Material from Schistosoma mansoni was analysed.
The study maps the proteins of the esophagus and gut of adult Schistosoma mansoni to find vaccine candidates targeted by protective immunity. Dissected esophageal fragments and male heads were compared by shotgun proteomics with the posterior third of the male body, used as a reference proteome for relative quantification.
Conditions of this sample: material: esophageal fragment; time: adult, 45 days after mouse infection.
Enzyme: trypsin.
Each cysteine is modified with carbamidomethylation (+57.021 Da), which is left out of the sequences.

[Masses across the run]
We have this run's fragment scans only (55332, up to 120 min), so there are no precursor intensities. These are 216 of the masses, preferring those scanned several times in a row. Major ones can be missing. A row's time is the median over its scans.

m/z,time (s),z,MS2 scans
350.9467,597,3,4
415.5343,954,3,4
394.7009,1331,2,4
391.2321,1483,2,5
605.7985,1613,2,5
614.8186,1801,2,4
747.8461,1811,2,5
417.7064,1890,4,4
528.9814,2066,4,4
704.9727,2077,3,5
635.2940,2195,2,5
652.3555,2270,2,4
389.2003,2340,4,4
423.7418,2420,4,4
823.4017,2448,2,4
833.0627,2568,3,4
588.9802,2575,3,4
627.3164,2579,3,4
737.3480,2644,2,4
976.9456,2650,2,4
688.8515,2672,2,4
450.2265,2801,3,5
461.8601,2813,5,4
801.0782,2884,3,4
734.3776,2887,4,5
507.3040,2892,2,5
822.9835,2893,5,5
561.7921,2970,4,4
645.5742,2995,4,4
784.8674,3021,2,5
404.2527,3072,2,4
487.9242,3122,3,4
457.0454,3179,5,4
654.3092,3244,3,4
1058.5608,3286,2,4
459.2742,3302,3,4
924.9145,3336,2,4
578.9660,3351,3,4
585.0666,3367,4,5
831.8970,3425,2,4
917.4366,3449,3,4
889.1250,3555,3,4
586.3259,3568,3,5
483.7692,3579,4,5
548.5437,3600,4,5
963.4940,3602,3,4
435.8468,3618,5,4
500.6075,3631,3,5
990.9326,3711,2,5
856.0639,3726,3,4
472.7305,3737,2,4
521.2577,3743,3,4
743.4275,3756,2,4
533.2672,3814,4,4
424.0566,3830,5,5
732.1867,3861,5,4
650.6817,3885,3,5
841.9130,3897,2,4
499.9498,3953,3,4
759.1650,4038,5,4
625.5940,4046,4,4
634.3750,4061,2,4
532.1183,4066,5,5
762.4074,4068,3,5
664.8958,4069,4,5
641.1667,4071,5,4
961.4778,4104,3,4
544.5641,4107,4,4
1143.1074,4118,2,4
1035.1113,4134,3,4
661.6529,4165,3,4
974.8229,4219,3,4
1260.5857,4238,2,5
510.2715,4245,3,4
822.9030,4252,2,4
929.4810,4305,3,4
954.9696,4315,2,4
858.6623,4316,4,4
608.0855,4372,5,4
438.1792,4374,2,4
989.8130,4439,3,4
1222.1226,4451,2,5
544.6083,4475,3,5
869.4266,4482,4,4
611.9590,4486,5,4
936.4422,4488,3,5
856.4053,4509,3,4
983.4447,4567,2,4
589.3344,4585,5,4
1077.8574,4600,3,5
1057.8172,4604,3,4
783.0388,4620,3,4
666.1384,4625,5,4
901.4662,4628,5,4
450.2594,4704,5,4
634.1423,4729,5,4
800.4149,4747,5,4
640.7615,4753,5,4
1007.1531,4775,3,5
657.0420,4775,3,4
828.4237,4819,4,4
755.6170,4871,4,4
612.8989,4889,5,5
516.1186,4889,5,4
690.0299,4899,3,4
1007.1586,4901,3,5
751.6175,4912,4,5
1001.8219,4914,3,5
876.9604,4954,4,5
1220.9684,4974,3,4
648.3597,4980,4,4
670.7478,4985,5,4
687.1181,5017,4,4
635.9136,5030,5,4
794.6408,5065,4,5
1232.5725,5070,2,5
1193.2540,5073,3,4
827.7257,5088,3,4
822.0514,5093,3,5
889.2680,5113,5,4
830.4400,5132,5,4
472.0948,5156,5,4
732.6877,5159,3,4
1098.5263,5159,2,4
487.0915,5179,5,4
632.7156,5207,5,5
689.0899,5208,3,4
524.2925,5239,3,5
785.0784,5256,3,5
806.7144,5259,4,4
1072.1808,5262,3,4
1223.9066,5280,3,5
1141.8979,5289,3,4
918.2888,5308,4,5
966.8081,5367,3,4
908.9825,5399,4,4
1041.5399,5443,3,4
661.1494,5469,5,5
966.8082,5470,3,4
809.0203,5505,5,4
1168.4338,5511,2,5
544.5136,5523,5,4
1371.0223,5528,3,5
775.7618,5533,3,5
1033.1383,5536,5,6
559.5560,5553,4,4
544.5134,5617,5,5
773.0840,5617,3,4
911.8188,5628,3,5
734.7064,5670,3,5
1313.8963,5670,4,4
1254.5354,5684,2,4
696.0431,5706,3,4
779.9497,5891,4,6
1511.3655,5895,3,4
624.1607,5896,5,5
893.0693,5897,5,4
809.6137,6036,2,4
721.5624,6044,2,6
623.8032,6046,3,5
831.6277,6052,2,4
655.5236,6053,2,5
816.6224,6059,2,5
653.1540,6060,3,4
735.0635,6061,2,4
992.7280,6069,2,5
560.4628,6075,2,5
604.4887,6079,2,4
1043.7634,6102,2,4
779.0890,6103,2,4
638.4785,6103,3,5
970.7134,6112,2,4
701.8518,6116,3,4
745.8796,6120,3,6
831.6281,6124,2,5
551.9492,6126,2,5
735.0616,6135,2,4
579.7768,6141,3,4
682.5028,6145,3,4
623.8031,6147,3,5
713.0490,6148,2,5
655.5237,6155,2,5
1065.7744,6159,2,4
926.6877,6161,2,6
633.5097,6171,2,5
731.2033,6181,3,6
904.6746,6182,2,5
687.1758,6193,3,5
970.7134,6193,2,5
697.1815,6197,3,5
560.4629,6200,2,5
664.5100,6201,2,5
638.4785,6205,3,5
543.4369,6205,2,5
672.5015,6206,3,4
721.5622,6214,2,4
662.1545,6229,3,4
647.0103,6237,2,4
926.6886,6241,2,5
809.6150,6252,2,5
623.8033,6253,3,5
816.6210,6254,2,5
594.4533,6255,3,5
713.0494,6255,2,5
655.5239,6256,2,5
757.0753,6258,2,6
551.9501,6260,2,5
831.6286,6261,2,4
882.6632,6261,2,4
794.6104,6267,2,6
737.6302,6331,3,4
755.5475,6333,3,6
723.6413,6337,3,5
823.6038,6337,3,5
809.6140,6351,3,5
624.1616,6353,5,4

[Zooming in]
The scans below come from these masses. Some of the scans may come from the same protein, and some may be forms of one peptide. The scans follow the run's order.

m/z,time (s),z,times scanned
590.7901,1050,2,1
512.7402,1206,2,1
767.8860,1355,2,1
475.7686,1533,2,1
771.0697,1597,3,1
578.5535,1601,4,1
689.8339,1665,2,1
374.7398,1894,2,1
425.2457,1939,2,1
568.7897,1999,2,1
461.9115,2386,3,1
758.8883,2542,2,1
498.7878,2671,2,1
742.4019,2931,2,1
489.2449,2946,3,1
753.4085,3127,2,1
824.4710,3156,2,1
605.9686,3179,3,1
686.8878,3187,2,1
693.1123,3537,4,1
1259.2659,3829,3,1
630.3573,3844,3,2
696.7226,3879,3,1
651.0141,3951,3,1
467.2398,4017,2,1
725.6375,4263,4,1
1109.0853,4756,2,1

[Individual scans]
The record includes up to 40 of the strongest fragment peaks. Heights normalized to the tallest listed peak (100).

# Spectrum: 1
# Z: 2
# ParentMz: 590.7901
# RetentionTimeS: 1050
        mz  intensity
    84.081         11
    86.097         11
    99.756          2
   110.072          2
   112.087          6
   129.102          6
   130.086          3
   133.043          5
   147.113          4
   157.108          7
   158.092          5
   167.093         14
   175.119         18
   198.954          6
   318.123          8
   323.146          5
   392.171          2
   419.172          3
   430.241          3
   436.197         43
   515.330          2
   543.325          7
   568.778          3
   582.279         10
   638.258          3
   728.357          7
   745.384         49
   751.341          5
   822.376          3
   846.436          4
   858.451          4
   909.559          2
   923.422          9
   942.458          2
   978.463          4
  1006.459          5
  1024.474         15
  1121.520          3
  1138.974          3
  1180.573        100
Candidate: RTTAISDTCR
Posterior probability: 99%
Assignments:
immonium L/I 86.10
immonium R-NH3 112.09
immonium C(cam) 133.04
y1-H2O 157.11
y1-NH3 158.09
y1 175.12
y2-NH3 318.12
y3-NH3 419.17
b4 430.24
y3 436.20
a5 515.33
b5 543.33
precursor-NH3++ 582.28
y5 638.26
b7-NH3 728.36
b7 745.38
y6 751.34
y7 822.38
b8 846.44
y8 923.42
a9 978.46
b9 1006.46
y9 1024.47
precursor 1180.57

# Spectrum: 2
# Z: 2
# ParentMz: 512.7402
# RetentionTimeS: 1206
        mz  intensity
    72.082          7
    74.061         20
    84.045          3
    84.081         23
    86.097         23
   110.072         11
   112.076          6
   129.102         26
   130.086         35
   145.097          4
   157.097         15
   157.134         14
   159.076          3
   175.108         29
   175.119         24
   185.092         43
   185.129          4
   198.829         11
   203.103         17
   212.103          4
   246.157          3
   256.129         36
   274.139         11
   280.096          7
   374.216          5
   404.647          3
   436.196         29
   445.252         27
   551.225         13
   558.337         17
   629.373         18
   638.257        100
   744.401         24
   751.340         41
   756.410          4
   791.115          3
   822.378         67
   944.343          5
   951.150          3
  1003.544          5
Relative to scan 1, this peptide measures about 156.10 Da lighter. Shared peaks include that scan's y1, y3, y5, y6 and y7. Moved by the same mass: that scan's b4 to 274.14 (b3 here).
Candidate: TTAISDTCR
Posterior probability: 99%
Assignments:
a1 74.06
immonium L/I 86.10
AI-CO internal 157.13
a2 175.11
y1 175.12
b2-H2O 185.09
AI internal 185.13
b2 203.10
b3-H2O 256.13
b3 274.14
y3 436.20
y4 551.23
y5 638.26
y6 751.34
y7 822.38

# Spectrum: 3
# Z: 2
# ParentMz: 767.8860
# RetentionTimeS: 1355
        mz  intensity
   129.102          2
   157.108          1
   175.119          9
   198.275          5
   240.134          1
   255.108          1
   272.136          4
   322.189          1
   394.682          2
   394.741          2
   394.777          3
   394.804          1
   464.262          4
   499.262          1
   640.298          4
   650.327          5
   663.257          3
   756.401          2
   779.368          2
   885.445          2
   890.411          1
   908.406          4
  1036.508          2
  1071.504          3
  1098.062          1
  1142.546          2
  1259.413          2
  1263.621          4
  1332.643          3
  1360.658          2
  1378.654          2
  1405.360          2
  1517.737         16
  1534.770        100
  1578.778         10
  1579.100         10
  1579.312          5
Candidate: RDVQKEEGEAFAR
Posterior probability: 99%
Assignments:
y1-H2O 157.11
y1 175.12
b2-NH3 255.11
b2 272.14
y4 464.26
b4 499.26
y6 650.33
b6 756.40
y7 779.37
b7 885.45
y8 908.41
y9 1036.51
b9 1071.50
b10 1142.55
b12 1360.66
y12 1378.65
precursor 1534.77

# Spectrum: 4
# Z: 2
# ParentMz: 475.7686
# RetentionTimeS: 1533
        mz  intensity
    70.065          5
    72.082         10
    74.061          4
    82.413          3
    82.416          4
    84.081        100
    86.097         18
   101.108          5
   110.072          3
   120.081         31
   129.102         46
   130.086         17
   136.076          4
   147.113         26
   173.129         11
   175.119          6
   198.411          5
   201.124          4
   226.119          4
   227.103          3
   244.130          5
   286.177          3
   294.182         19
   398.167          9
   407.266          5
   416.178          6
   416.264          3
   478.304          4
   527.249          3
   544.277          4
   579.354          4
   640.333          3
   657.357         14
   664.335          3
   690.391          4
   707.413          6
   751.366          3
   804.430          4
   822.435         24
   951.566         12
Candidate: KDQTALFK
Posterior probability: 99%
Assignments:
immonium T 74.06
immonium K-NH3 84.08
immonium L/I 86.10
a1 101.11
immonium F 120.08
y1-H2O 129.10
y1-NH3 130.09
y1 147.11
b2-H2O 226.12
b2-NH3 227.10
b2 244.13
TAL internal 286.18
y2 294.18
y3 407.27
DQTA internal 416.18
y4 478.30
b5-NH3 527.25
b5 544.28
y5 579.35
b6-NH3 640.33
b6 657.36
y6-NH3 690.39
y6 707.41
b7 804.43
y7 822.44

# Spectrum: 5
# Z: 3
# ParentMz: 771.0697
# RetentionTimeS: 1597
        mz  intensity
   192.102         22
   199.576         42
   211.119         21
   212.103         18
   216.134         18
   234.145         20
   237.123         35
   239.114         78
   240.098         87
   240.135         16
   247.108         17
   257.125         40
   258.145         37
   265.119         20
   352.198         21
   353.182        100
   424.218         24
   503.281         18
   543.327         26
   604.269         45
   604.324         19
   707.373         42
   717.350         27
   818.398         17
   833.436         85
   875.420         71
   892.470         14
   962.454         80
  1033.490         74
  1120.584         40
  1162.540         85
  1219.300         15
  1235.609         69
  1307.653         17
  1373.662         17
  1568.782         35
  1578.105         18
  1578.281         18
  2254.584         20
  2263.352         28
Candidate: QQIASSKPVHDTSVTQTNIEK
Posterior probability: 90%
Assignments:
SK internal 216.13
b2-H2O 239.11
b2-NH3 240.10
b2 257.13
y2-H2O 258.15
b3-H2O 352.20
b3-NH3 353.18
b4-NH3 424.22
y4 503.28
y5 604.32
y7 833.44
y16++ 892.47
y10 1120.58
y11 1235.61
y14 1568.78

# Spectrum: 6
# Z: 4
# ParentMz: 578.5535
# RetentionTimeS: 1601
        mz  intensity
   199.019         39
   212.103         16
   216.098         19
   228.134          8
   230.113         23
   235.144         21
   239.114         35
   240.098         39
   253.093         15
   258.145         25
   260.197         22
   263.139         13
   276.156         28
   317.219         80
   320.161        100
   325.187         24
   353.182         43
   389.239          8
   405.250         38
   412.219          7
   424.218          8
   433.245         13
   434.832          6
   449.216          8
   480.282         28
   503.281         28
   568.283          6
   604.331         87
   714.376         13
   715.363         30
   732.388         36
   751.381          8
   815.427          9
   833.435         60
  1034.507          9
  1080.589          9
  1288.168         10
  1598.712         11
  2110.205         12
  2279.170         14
Same neutral mass as scan 5, in a different charge state and at about the same time. The peaks in common include scan 5's y4, y5 and y7.
Candidate: QQIASSKPVHDTSVTQTNIEK
Posterior probability: 90%
Assignments:
TQ-H2O internal 212.10
TN internal 216.10
NI internal 228.13
TQ internal 230.11
b2-H2O 239.11
b2-NH3 240.10
HD internal 253.09
y2-H2O 258.15
y2 276.16
b3-NH3 353.18
y3 389.24
b8-NH3++ 412.22
b4-NH3 424.22
PVHD internal 449.22
y4 503.28
y5 604.33
y6-H2O 714.38
y6-NH3 715.36
y6 732.39
y7-H2O 815.43
y7 833.44

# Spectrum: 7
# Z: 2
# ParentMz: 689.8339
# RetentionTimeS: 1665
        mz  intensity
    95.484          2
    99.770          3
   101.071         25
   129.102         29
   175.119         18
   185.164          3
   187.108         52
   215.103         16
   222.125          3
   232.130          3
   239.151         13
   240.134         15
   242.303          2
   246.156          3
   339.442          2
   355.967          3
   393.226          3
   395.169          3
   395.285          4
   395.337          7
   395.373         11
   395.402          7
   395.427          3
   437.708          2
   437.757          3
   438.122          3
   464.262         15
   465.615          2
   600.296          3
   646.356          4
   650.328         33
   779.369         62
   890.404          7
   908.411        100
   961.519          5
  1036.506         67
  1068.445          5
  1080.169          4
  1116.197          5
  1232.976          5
Relative to scan 3, this peptide measures about 156.10 Da lighter. Shared peaks include scan 3's y1, y4, y6, y7, y8 and y9. Moved by the same mass: that scan's b6 to 600.30 (b5 here).
Candidate: DVQKEEGEAFAR
Posterior probability: 99%
Assignments:
immonium Q 101.07
y1 175.12
a2 187.11
b2 215.10
y2 246.16
y3 393.23
y4 464.26
b5 600.30
y6 650.33
y7 779.37
y8-H2O 890.40
y8 908.41
y9 1036.51

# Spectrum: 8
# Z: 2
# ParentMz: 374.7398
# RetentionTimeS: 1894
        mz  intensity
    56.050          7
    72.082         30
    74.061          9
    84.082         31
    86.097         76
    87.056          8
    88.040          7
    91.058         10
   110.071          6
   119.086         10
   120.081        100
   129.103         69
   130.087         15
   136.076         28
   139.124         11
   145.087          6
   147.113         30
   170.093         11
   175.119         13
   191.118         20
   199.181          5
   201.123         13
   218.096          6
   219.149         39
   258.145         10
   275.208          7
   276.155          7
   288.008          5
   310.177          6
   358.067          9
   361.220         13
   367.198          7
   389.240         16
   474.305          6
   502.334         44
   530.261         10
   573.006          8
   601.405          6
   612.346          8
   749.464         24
Candidate: no peptide assigned

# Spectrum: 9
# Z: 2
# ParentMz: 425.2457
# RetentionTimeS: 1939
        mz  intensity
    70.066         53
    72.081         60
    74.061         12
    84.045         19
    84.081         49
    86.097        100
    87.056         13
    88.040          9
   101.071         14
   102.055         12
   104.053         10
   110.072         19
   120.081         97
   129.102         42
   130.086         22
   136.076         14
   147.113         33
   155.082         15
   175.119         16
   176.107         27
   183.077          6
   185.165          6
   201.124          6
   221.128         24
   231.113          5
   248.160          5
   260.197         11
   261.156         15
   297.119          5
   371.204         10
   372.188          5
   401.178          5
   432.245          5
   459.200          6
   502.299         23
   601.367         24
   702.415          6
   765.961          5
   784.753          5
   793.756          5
Candidate: FTVLQNK
Posterior probability: 99%
Assignments:
immonium V 72.08
immonium T 74.06
immonium Q-NH3 84.05
immonium K-NH3 84.08
immonium L/I 86.10
immonium N 87.06
immonium Q 101.07
immonium F 120.08
y1-H2O 129.10
y1-NH3 130.09
y1 147.11
TV internal 201.12
a2 221.13
b2-H2O 231.11
y2 261.16
y3-H2O 371.20
y3-NH3 372.19
y4 502.30
y5 601.37
y6 702.42

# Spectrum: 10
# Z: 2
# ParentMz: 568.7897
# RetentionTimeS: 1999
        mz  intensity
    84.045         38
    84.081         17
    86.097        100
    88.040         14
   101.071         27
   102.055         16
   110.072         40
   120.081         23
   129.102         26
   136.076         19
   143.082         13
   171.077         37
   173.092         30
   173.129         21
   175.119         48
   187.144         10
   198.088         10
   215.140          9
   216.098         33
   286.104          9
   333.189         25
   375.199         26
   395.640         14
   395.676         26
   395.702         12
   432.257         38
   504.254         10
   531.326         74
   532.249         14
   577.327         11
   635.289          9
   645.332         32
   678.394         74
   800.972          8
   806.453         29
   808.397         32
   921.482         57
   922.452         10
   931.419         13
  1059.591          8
Candidate: NTDQFVVASR
Posterior probability: 99%
Assignments:
immonium Q-NH3 84.05
immonium D 88.04
immonium Q 101.07
immonium F 120.08
y1 175.12
b2-H2O 198.09
b2 216.10
y3 333.19
y4 432.26
y5 531.33
y6 678.39
y7 806.45
y8 921.48

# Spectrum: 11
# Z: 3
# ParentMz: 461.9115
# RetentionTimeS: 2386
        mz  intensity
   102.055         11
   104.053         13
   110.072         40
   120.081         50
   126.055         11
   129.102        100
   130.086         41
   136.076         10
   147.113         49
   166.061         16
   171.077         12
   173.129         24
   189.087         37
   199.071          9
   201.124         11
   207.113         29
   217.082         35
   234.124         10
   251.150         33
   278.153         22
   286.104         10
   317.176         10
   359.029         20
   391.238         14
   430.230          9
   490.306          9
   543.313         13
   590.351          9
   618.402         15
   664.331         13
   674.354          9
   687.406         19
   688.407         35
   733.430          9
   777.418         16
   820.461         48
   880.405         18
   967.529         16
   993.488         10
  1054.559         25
Candidate: LSESFSDKVIMK
Posterior probability: 99%
Assignments:
immonium E 102.06
immonium M 104.05
immonium F 120.08
y1-H2O 129.10
y1-NH3 130.09
y1 147.11
a2 173.13
b2 201.12
y2 278.15
y3 391.24
SDKV internal 430.23
y4 490.31
y5 618.40
y6 733.43
y7 820.46
y8 967.53
b9 993.49
y9 1054.56

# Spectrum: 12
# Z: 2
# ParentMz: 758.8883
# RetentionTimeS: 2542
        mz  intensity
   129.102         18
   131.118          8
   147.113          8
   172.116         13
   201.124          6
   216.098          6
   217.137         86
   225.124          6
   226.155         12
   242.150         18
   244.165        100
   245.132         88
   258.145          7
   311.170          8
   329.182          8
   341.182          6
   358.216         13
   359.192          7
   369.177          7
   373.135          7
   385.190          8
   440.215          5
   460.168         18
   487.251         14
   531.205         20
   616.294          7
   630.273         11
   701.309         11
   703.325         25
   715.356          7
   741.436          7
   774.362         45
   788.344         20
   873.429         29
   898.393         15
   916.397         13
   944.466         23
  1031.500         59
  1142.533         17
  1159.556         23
Candidate: MLIQSAVASEGADPK
Posterior probability: 99%
Assignments:
y1-H2O 129.10
y1 147.11
QS internal 216.10
a2 217.14
y2-H2O 226.16
IQ internal 242.15
y2 244.17
b2 245.13
SAV internal 258.15
IQS-H2O internal 311.17
IQS internal 329.18
y3-H2O 341.18
b3 358.22
y3 359.19
EGAD internal 373.14
y5 487.25
y6 616.29
y7 703.33
y8 774.36
y9 873.43
y10 944.47
y11 1031.50
y12-NH3 1142.53
y12 1159.56

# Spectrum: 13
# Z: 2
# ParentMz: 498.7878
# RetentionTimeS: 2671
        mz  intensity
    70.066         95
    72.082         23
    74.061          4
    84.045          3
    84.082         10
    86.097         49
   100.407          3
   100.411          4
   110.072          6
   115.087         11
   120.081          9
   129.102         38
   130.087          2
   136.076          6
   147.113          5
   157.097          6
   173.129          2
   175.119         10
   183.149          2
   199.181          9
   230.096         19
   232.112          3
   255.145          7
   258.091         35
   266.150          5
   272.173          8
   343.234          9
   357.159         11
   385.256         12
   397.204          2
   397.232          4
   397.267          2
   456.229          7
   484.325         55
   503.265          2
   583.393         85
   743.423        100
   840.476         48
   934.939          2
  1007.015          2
Candidate: GVPCVVLPR
Posterior probability: 99%
Assignments:
immonium P 70.07
immonium V 72.08
immonium L/I 86.10
a2 129.10
b2 157.10
y1 175.12
PC-CO internal 230.10
y2-NH3 255.15
PC internal 258.09
y2 272.17
VPC internal 357.16
y3 385.26
VPCV internal 456.23
y4 484.33
y5 583.39
y6 743.42
y7 840.48

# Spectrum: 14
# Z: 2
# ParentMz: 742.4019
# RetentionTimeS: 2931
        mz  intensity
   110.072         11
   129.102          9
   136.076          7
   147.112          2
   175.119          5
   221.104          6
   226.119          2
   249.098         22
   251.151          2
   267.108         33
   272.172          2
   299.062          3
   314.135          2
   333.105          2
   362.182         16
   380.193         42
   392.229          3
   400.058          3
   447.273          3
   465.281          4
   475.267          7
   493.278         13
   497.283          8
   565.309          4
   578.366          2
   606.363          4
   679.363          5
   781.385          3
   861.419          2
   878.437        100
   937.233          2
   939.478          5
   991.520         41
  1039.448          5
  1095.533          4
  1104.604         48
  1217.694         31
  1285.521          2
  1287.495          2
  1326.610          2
Candidate: EHLLLPSEINYR
Posterior probability: 99%
Assignments:
immonium H 110.07
immonium Y 136.08
y1 175.12
b2-H2O 249.10
HL internal 251.15
b2 267.11
PSE internal 314.14
b3-H2O 362.18
b3 380.19
a4 465.28
b4-H2O 475.27
b4 493.28
y4 565.31
a5 578.37
b5 606.36
y6 781.39
y7 878.44
y8 991.52
y9 1104.60
y10 1217.69

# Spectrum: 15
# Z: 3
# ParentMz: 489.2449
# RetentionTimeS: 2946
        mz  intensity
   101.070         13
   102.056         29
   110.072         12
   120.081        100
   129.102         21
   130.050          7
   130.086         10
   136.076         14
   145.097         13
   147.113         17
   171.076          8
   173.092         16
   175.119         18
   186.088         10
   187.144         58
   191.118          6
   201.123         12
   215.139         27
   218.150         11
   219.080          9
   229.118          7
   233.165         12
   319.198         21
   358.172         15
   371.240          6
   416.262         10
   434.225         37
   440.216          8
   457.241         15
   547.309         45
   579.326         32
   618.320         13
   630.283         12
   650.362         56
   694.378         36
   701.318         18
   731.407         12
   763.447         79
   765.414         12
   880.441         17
Candidate: TAANVEDAFIDTAK
Posterior probability: 99%
Assignments:
immonium E 102.06
immonium F 120.08
y1-H2O 129.10
y1-NH3 130.09
a2 145.10
y1 147.11
b2 173.09
AN internal 186.09
y2-NH3 201.12
y2 218.15
VE internal 229.12
y3 319.20
b4 358.17
y4 434.23
b5-NH3 440.22
b5 457.24
y5 547.31
y6 694.38
y7 765.41
y8 880.44
Looks chimeric with: TLLAYVAAR, 2+, precursor 489.29. Ions: y1 175.12, b2 215.14, y4 416.26, y5 579.33, y6 650.36, y7 763.45

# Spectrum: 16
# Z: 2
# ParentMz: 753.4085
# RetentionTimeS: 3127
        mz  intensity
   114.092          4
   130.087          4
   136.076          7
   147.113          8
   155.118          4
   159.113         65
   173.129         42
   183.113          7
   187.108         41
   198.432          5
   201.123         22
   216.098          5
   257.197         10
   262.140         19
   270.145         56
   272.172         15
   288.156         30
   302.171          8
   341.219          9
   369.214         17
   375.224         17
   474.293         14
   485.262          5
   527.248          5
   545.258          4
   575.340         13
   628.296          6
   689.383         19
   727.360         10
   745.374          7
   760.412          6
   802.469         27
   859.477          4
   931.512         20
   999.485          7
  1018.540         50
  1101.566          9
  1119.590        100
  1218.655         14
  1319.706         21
Candidate: SVTVTSELNTVIDK
Posterior probability: 99%
Assignments:
y1-NH3 130.09
y1 147.11
a2 159.11
VT-CO internal 173.13
VT-H2O internal 183.11
b2 187.11
VT internal 201.12
NT internal 216.10
y2 262.14
b3-H2O 270.15
b3 288.16
TVT internal 302.17
b4-H2O 369.21
y3 375.22
y4 474.29
y5 575.34
y6 689.38
y7 802.47
y8 931.51
y9 1018.54
y10 1119.59
y11 1218.66
y12 1319.71

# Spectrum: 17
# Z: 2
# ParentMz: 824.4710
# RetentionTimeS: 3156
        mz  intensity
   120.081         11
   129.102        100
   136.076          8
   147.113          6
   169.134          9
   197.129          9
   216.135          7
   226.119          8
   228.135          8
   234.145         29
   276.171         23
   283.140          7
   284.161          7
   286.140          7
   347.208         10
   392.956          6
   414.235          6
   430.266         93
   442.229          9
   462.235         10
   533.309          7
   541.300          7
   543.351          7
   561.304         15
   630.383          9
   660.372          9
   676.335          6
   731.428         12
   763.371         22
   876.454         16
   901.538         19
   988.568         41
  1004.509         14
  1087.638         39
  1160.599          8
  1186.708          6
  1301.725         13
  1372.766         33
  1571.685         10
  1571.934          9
Candidate: FKADVVSGLTSLPVSK
Posterior probability: 99%
Assignments:
immonium F 120.08
y1-H2O 129.10
y1 147.11
PV-CO internal 169.13
PV internal 197.13
y2-H2O 216.14
y2 234.15
b2 276.17
PVS internal 284.16
ADV internal 286.14
b3 347.21
KADV internal 414.24
y4 430.27
b4 462.24
a5 533.31
y5 543.35
b5 561.30
y6 630.38
b6 660.37
y7 731.43
y9 901.54
y10 988.57
y11 1087.64
y12 1186.71
y13 1301.73
y14 1372.77

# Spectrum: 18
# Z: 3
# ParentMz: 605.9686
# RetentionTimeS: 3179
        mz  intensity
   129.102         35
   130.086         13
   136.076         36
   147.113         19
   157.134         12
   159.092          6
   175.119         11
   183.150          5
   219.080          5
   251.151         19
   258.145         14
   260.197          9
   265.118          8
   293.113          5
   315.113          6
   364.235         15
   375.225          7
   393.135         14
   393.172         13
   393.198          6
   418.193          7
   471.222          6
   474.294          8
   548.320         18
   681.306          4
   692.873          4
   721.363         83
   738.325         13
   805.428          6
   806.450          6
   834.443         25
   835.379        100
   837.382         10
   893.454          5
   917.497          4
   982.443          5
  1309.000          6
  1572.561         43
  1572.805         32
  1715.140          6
Candidate: LHLNGADIFPGCCTLK
Posterior probability: 99%
Assignments:
y1-H2O 129.10
y1-NH3 130.09
y1 147.11
b2 251.15
y2 260.20
PGC internal 315.11
b3 364.24
y7++ 418.19
y5 681.31
b7 721.36
y6 738.33
a8 806.45
b8 834.44
y7 835.38
y8 982.44

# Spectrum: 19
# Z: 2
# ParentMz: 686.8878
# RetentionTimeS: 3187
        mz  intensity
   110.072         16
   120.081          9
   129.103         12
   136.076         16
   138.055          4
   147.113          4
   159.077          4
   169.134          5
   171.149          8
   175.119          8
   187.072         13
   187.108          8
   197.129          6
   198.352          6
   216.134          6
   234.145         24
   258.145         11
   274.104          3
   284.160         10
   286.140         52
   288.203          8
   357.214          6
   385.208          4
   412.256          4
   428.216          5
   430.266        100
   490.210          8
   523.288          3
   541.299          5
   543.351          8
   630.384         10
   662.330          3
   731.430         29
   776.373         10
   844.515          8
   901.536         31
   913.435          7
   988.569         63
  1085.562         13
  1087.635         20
Relative to scan 17, this peptide measures about 275.17 Da lighter. The peaks in common include scan 17's y2, y4, y5, y6, y7, y9, y10 and y11. Moved by the same mass: scan 17's b4 to 187.07 (b2 here), b5 to 286.14 (b3 here), b6 to 385.21 (b4 here).
Candidate: ADVVSGLTSLPVSK
Posterior probability: 99%
Assignments:
y1-H2O 129.10
y1 147.11
a2 159.08
PV-CO internal 169.13
b2 187.07
VS internal 187.11
PV internal 197.13
y2-H2O 216.13
y2 234.15
a3 258.15
PVS internal 284.16
b3 286.14
y7-H2O++ 357.21
b4 385.21
y4-H2O 412.26
y4 430.27
y5 543.35
y6 630.38
y7 731.43
y8 844.52
y9 901.54
y10 988.57
y11 1087.64
Looks chimeric with: RGEM(ox)PPHIFSISDNAYHNMLQDR, 4+, precursor 686.82. Ions: y1 175.12, b4 490.21, y5 662.33, y6 776.37, y7 913.44

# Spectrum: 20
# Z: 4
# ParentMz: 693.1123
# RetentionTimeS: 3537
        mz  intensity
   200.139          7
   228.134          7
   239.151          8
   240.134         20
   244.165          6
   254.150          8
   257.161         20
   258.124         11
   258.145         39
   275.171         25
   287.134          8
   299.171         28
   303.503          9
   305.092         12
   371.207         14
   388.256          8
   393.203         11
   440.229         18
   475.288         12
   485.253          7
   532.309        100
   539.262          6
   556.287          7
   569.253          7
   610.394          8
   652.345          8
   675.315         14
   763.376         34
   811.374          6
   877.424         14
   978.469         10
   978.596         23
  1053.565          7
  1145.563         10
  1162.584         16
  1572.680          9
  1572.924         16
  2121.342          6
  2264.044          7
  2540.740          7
Candidate: ANIWALKELGCTHILATNACGSLQK
Posterior probability: 90%
Assignments:
NI-CO internal 200.14
NI internal 228.13
y2-H2O 257.16
WA internal 258.12
y2-NH3 258.15
y2 275.17
ATN internal 287.13
b3 299.17
CGS internal 305.09
IWA internal 371.21
y3 388.26
y4 475.29
b4 485.25
y5 532.31
b5-NH3 539.26
b5 556.29
b6-NH3 652.35
y6-NH3 675.32
y7 763.38
y8 877.42
y9 978.47
y11-NH3 1145.56
y11 1162.58

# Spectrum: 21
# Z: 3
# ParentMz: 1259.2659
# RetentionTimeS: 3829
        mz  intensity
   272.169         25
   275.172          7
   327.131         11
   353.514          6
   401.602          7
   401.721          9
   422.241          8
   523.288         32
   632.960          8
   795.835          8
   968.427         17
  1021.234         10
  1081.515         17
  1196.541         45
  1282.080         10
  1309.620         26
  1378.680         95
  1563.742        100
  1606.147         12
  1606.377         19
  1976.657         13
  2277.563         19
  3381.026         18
Candidate: LSGEHSDELLDIQESISSNQNTPDLSDQTVTFQK
Posterior probability: 60%
Assignments:
y2 275.17
y3 422.24
y4 523.29
b9 968.43
b10 1081.52
b11 1196.54
b12 1309.62
y12 1378.68

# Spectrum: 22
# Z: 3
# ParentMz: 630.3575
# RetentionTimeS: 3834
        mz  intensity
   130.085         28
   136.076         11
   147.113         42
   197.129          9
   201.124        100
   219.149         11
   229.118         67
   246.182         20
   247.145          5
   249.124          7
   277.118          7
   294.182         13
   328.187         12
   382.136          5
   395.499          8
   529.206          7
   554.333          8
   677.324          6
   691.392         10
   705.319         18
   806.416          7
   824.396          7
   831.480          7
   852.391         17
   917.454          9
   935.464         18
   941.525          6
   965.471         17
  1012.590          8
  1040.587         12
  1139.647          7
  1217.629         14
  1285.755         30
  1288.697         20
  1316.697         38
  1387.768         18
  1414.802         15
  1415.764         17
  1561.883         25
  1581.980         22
Candidate: DLVFEGPFVRPVTSVVK
Posterior probability: 90%
Assignments:
y1-NH3 130.09
y1 147.11
PV internal 197.13
a2 201.12
VF-CO internal 219.15
b2 229.12
y2 246.18
VF internal 247.15
FE-CO internal 249.12
FE internal 277.12
b3 328.19
y12 1285.76
y13 1414.80
y14 1561.88

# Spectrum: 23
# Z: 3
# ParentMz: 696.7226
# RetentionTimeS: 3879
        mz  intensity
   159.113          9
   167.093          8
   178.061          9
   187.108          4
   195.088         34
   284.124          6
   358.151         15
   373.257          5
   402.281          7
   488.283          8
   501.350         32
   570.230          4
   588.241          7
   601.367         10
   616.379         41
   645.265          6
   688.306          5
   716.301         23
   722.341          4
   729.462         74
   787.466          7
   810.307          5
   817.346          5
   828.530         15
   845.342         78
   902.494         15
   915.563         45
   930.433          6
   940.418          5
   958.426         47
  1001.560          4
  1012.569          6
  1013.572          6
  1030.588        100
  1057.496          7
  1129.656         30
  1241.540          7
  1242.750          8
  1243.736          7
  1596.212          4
Candidate: SVTVTSELNTVIDKLQVNK
Posterior probability: 60%
Assignments:
a2 159.11
b2 187.11
y4 488.28
y5 601.37
y6 729.46
Looks chimeric with: GHYTEGAELVDSVLDVVRK, 3+, precursor 696.36. Ions: b2 195.09, b3 358.15, y3 402.28, y4 501.35, b5 588.24, y5 616.38, b6 645.27, b7 716.30, y7 828.53, b8 845.34, y8 915.56, b9 958.43, y9 1030.59, b10 1057.50, y10 1129.66

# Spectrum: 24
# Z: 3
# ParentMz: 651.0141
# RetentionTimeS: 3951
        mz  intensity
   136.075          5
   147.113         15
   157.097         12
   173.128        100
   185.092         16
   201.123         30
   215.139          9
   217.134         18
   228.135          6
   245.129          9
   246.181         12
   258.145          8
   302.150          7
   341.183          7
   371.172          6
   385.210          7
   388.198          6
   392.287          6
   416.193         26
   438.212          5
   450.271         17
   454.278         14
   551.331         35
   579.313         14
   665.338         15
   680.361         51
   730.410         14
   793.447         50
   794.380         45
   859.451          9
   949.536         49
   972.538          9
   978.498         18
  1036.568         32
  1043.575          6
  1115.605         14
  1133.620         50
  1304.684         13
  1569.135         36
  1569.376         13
Candidate: TVTTPFGNPSGVLTEGFVK
Posterior probability: 99%
Assignments:
y1 147.11
GV internal 157.10
a2 173.13
PS internal 185.09
b2 201.12
LT internal 215.14
PF-CO internal 217.13
PF internal 245.13
y2 246.18
PFG internal 302.15
PSGV internal 341.18
b4-H2O 385.21
PFGN internal 416.19
y4 450.27
y5 579.31
y6 680.36
y7 793.45
y9 949.54
y10 1036.57
y11-H2O 1115.61
y11 1133.62
y13 1304.68
Looks chimeric with: HQTALNELALEVENLQK, 3+, precursor 650.68. Ions: b4 438.21, b6 665.34, y6 730.41, b7 794.38, y7 859.45, y8 972.54, b9 978.50, y9 1043.58

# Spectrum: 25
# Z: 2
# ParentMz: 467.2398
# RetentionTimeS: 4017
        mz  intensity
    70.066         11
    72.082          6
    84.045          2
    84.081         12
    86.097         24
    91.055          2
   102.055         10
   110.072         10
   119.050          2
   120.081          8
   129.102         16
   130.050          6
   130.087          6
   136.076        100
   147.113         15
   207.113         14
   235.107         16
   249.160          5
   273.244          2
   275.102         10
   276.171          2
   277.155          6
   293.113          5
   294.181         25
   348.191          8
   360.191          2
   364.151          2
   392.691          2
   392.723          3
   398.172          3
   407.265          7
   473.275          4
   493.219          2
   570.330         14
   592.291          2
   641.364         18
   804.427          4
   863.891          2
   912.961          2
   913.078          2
Candidate: (ac)-SYAYLFK
Posterior probability: 99%
Assignments:
immonium K-NH3 84.08
immonium L/I 86.10
a1 102.06
immonium F 120.08
y1-H2O 129.10
b1 130.05
y1-NH3 130.09
immonium Y 136.08
y1 147.11
YA-CO internal 207.11
YA internal 235.11
b2-H2O 275.10
y2-H2O 276.17
y2-NH3 277.16
b2 293.11
y2 294.18
AYL internal 348.19
b3 364.15
YAY internal 398.17
y3 407.27
y4 570.33
y5 641.36
y6 804.43

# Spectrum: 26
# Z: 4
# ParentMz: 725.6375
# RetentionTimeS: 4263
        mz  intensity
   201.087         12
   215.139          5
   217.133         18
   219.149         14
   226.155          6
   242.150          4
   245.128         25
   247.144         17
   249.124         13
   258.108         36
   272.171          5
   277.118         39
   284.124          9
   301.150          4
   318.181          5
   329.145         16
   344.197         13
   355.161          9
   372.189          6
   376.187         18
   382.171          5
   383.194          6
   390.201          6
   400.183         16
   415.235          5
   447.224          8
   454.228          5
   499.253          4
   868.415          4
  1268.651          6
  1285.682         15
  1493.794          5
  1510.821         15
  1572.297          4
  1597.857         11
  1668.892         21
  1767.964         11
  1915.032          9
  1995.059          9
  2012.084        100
Candidate: AGEAAVFEIPFVASPKPTVTWSWRPR
Posterior probability: 90%
Assignments:
EA internal 201.09
PF-CO internal 217.13
VF-CO internal 219.15
PK internal 226.16
AAV internal 242.15
PF internal 245.13
VF internal 247.14
FE-CO internal 249.12
b3 258.11
y2 272.17
FE internal 277.12
a4 301.15
AVF internal 318.18
b4 329.15
PFV internal 344.20
a5 372.19
VFE internal 376.19
b5-H2O 382.17
FEI internal 390.20
b5 400.18
PFVA internal 415.24
AVFE internal 447.22
b6 499.25
y10-NH3 1268.65
y10 1285.68
y12-NH3 1493.79
y12 1510.82
y13 1597.86
y14 1668.89
y15 1767.96
y16 1915.03
b20-H2O 1995.06
y17 2012.08

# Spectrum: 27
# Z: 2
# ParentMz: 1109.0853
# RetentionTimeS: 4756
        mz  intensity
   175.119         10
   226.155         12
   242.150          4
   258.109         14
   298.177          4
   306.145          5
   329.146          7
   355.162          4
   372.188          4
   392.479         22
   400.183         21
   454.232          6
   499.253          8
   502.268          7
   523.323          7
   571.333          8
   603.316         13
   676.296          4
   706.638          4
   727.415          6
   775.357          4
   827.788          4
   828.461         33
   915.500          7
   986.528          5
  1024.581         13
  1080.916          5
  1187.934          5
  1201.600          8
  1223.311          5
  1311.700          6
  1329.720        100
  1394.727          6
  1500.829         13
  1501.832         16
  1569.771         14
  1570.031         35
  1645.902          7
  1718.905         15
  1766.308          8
Compared with scan 26, the neutral mass is about 682.36 Da lighter. Recurring here: scan 26's b3, b4, b5 and b6. Shifted by that mass: that scan's y10 to 603.32 (y5 here), y12 to 828.46 (y7 here), y13 to 915.50 (y8 here), y14 to 986.53 (y9 here), y17 to 1329.72 (y12 here).
Candidate: AGEAAVFEIPFVASPKPTVTW
Posterior probability: 99%
Assignments:
PK internal 226.16
AAV internal 242.15
b3 258.11
PTV internal 298.18
y2 306.15
b4 329.15
a5 372.19
b5 400.18
b6 499.25
PFVAS internal 502.27
PKPTV internal 523.32
y5 603.32
b8 775.36
y7 828.46
y8 915.50
y9 986.53
y12-H2O 1311.70
y12 1329.72
y15 1718.91

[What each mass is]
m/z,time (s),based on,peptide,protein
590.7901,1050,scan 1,RTTAISDTCR,Putative vesicle-associated membrane protein (Vamp) (G4VKP4)
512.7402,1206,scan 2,TTAISDTCR,Putative vesicle-associated membrane protein (Vamp) (G4VKP4)
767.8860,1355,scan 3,RDVQKEEGEAFAR,"Putative rab-2,4,14 (G4VRU0)"
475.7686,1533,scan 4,KDQTALFK,Putative vesicle-associated membrane protein (Vamp) (G4VKP4)
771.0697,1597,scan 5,QQIASSKPVHDTSVTQTNIEK,Putative vesicle-associated membrane protein (Vamp) (G4VKP4)
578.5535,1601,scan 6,QQIASSKPVHDTSVTQTNIEK,Putative vesicle-associated membrane protein (Vamp) (G4VKP4)
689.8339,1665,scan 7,DVQKEEGEAFAR,"Putative rab-2,4,14 (G4VRU0)"
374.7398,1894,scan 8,unlabelled,-
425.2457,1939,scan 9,FTVLQNK,Putative vacuole membrane protein (G4V8G5)
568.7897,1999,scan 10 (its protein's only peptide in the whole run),NTDQFVVASR,WD40 repeat-containing protein SMU1 (G4VDI2) (rests on one peptide)
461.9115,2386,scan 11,LSESFSDKVIMK,Titin (A0A5K4F2F1)
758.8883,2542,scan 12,MLIQSAVASEGADPK,Putative vesicle-associated membrane protein (Vamp) (G4VKP4)
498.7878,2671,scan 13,GVPCVVLPR,S-methyl-5'-thioadenosine phosphorylase (G4VP86)
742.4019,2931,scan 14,EHLLLPSEINYR,S-methyl-5'-thioadenosine phosphorylase (G4VP86)
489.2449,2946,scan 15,TAANVEDAFIDTAK,"Putative rab-2,4,14 (G4VRU0)"
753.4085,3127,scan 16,SVTVTSELNTVIDK,Titin (A0A5K4F2F1)
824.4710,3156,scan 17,FKADVVSGLTSLPVSK,Titin (A0A5K4F2F1)
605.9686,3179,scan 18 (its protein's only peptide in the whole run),LHLNGADIFPGCCTLK,"Heterogeneous nuclear ribonucleoprotein l (Hnrnp l), putative (C4QB42) (rests on one peptide)"
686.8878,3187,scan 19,ADVVSGLTSLPVSK,Titin (A0A5K4F2F1)
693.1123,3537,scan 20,ANIWALKELGCTHILATNACGSLQK,S-methyl-5'-thioadenosine phosphorylase (G4VP86)
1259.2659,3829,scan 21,LSGEHSDELLDIQESISSNQNTPDLSDQTVTFQK (uncertain),"Putative vacuole membrane protein (G4V8G5), if the peptide is right"
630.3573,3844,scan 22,DLVFEGPFVRPVTSVVK,Putative vesicle-associated membrane protein (Vamp) (G4VKP4)
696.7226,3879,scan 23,SVTVTSELNTVIDKLQVNK (uncertain),"Titin (A0A5K4F2F1), if the peptide is right"
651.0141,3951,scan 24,TVTTPFGNPSGVLTEGFVK,S-methyl-5'-thioadenosine phosphorylase (G4VP86)
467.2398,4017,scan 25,(ac)-SYAYLFK,"Putative rab-2,4,14 (G4VRU0)"
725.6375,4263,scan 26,AGEAAVFEIPFVASPKPTVTWSWRPR,Titin (A0A5K4F2F1)
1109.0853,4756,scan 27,AGEAAVFEIPFVASPKPTVTW,Titin (A0A5K4F2F1)

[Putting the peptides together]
- Scans 1, 2, 4, 5, 6, 12 and 22: 6 peptides of Putative vesicle-associated membrane protein (Vamp) (G4VKP4). These scans cover residues 138-154, 211-233, 260-280 and 304-313 of its 363 residues.
- Scans 3, 7, 15 and 25: 4 peptides of Putative rab-2,4,14 (G4VRU0). These scans cover residues 2-8, 127-139 and 152-165 of its 213 residues.
- Scans 11, 16, 17, 19, 26 and 27: 6 peptides of Titin (A0A5K4F2F1). These scans cover residues 834-871, 886-901 and 987-1000 of its 1078 residues. Scan 23 may belong here too.
- Scans 13, 14, 20 and 24: 4 peptides of S-methyl-5'-thioadenosine phosphorylase (G4VP86). These scans cover residues 27-54 and 58-94 of its 299 residues.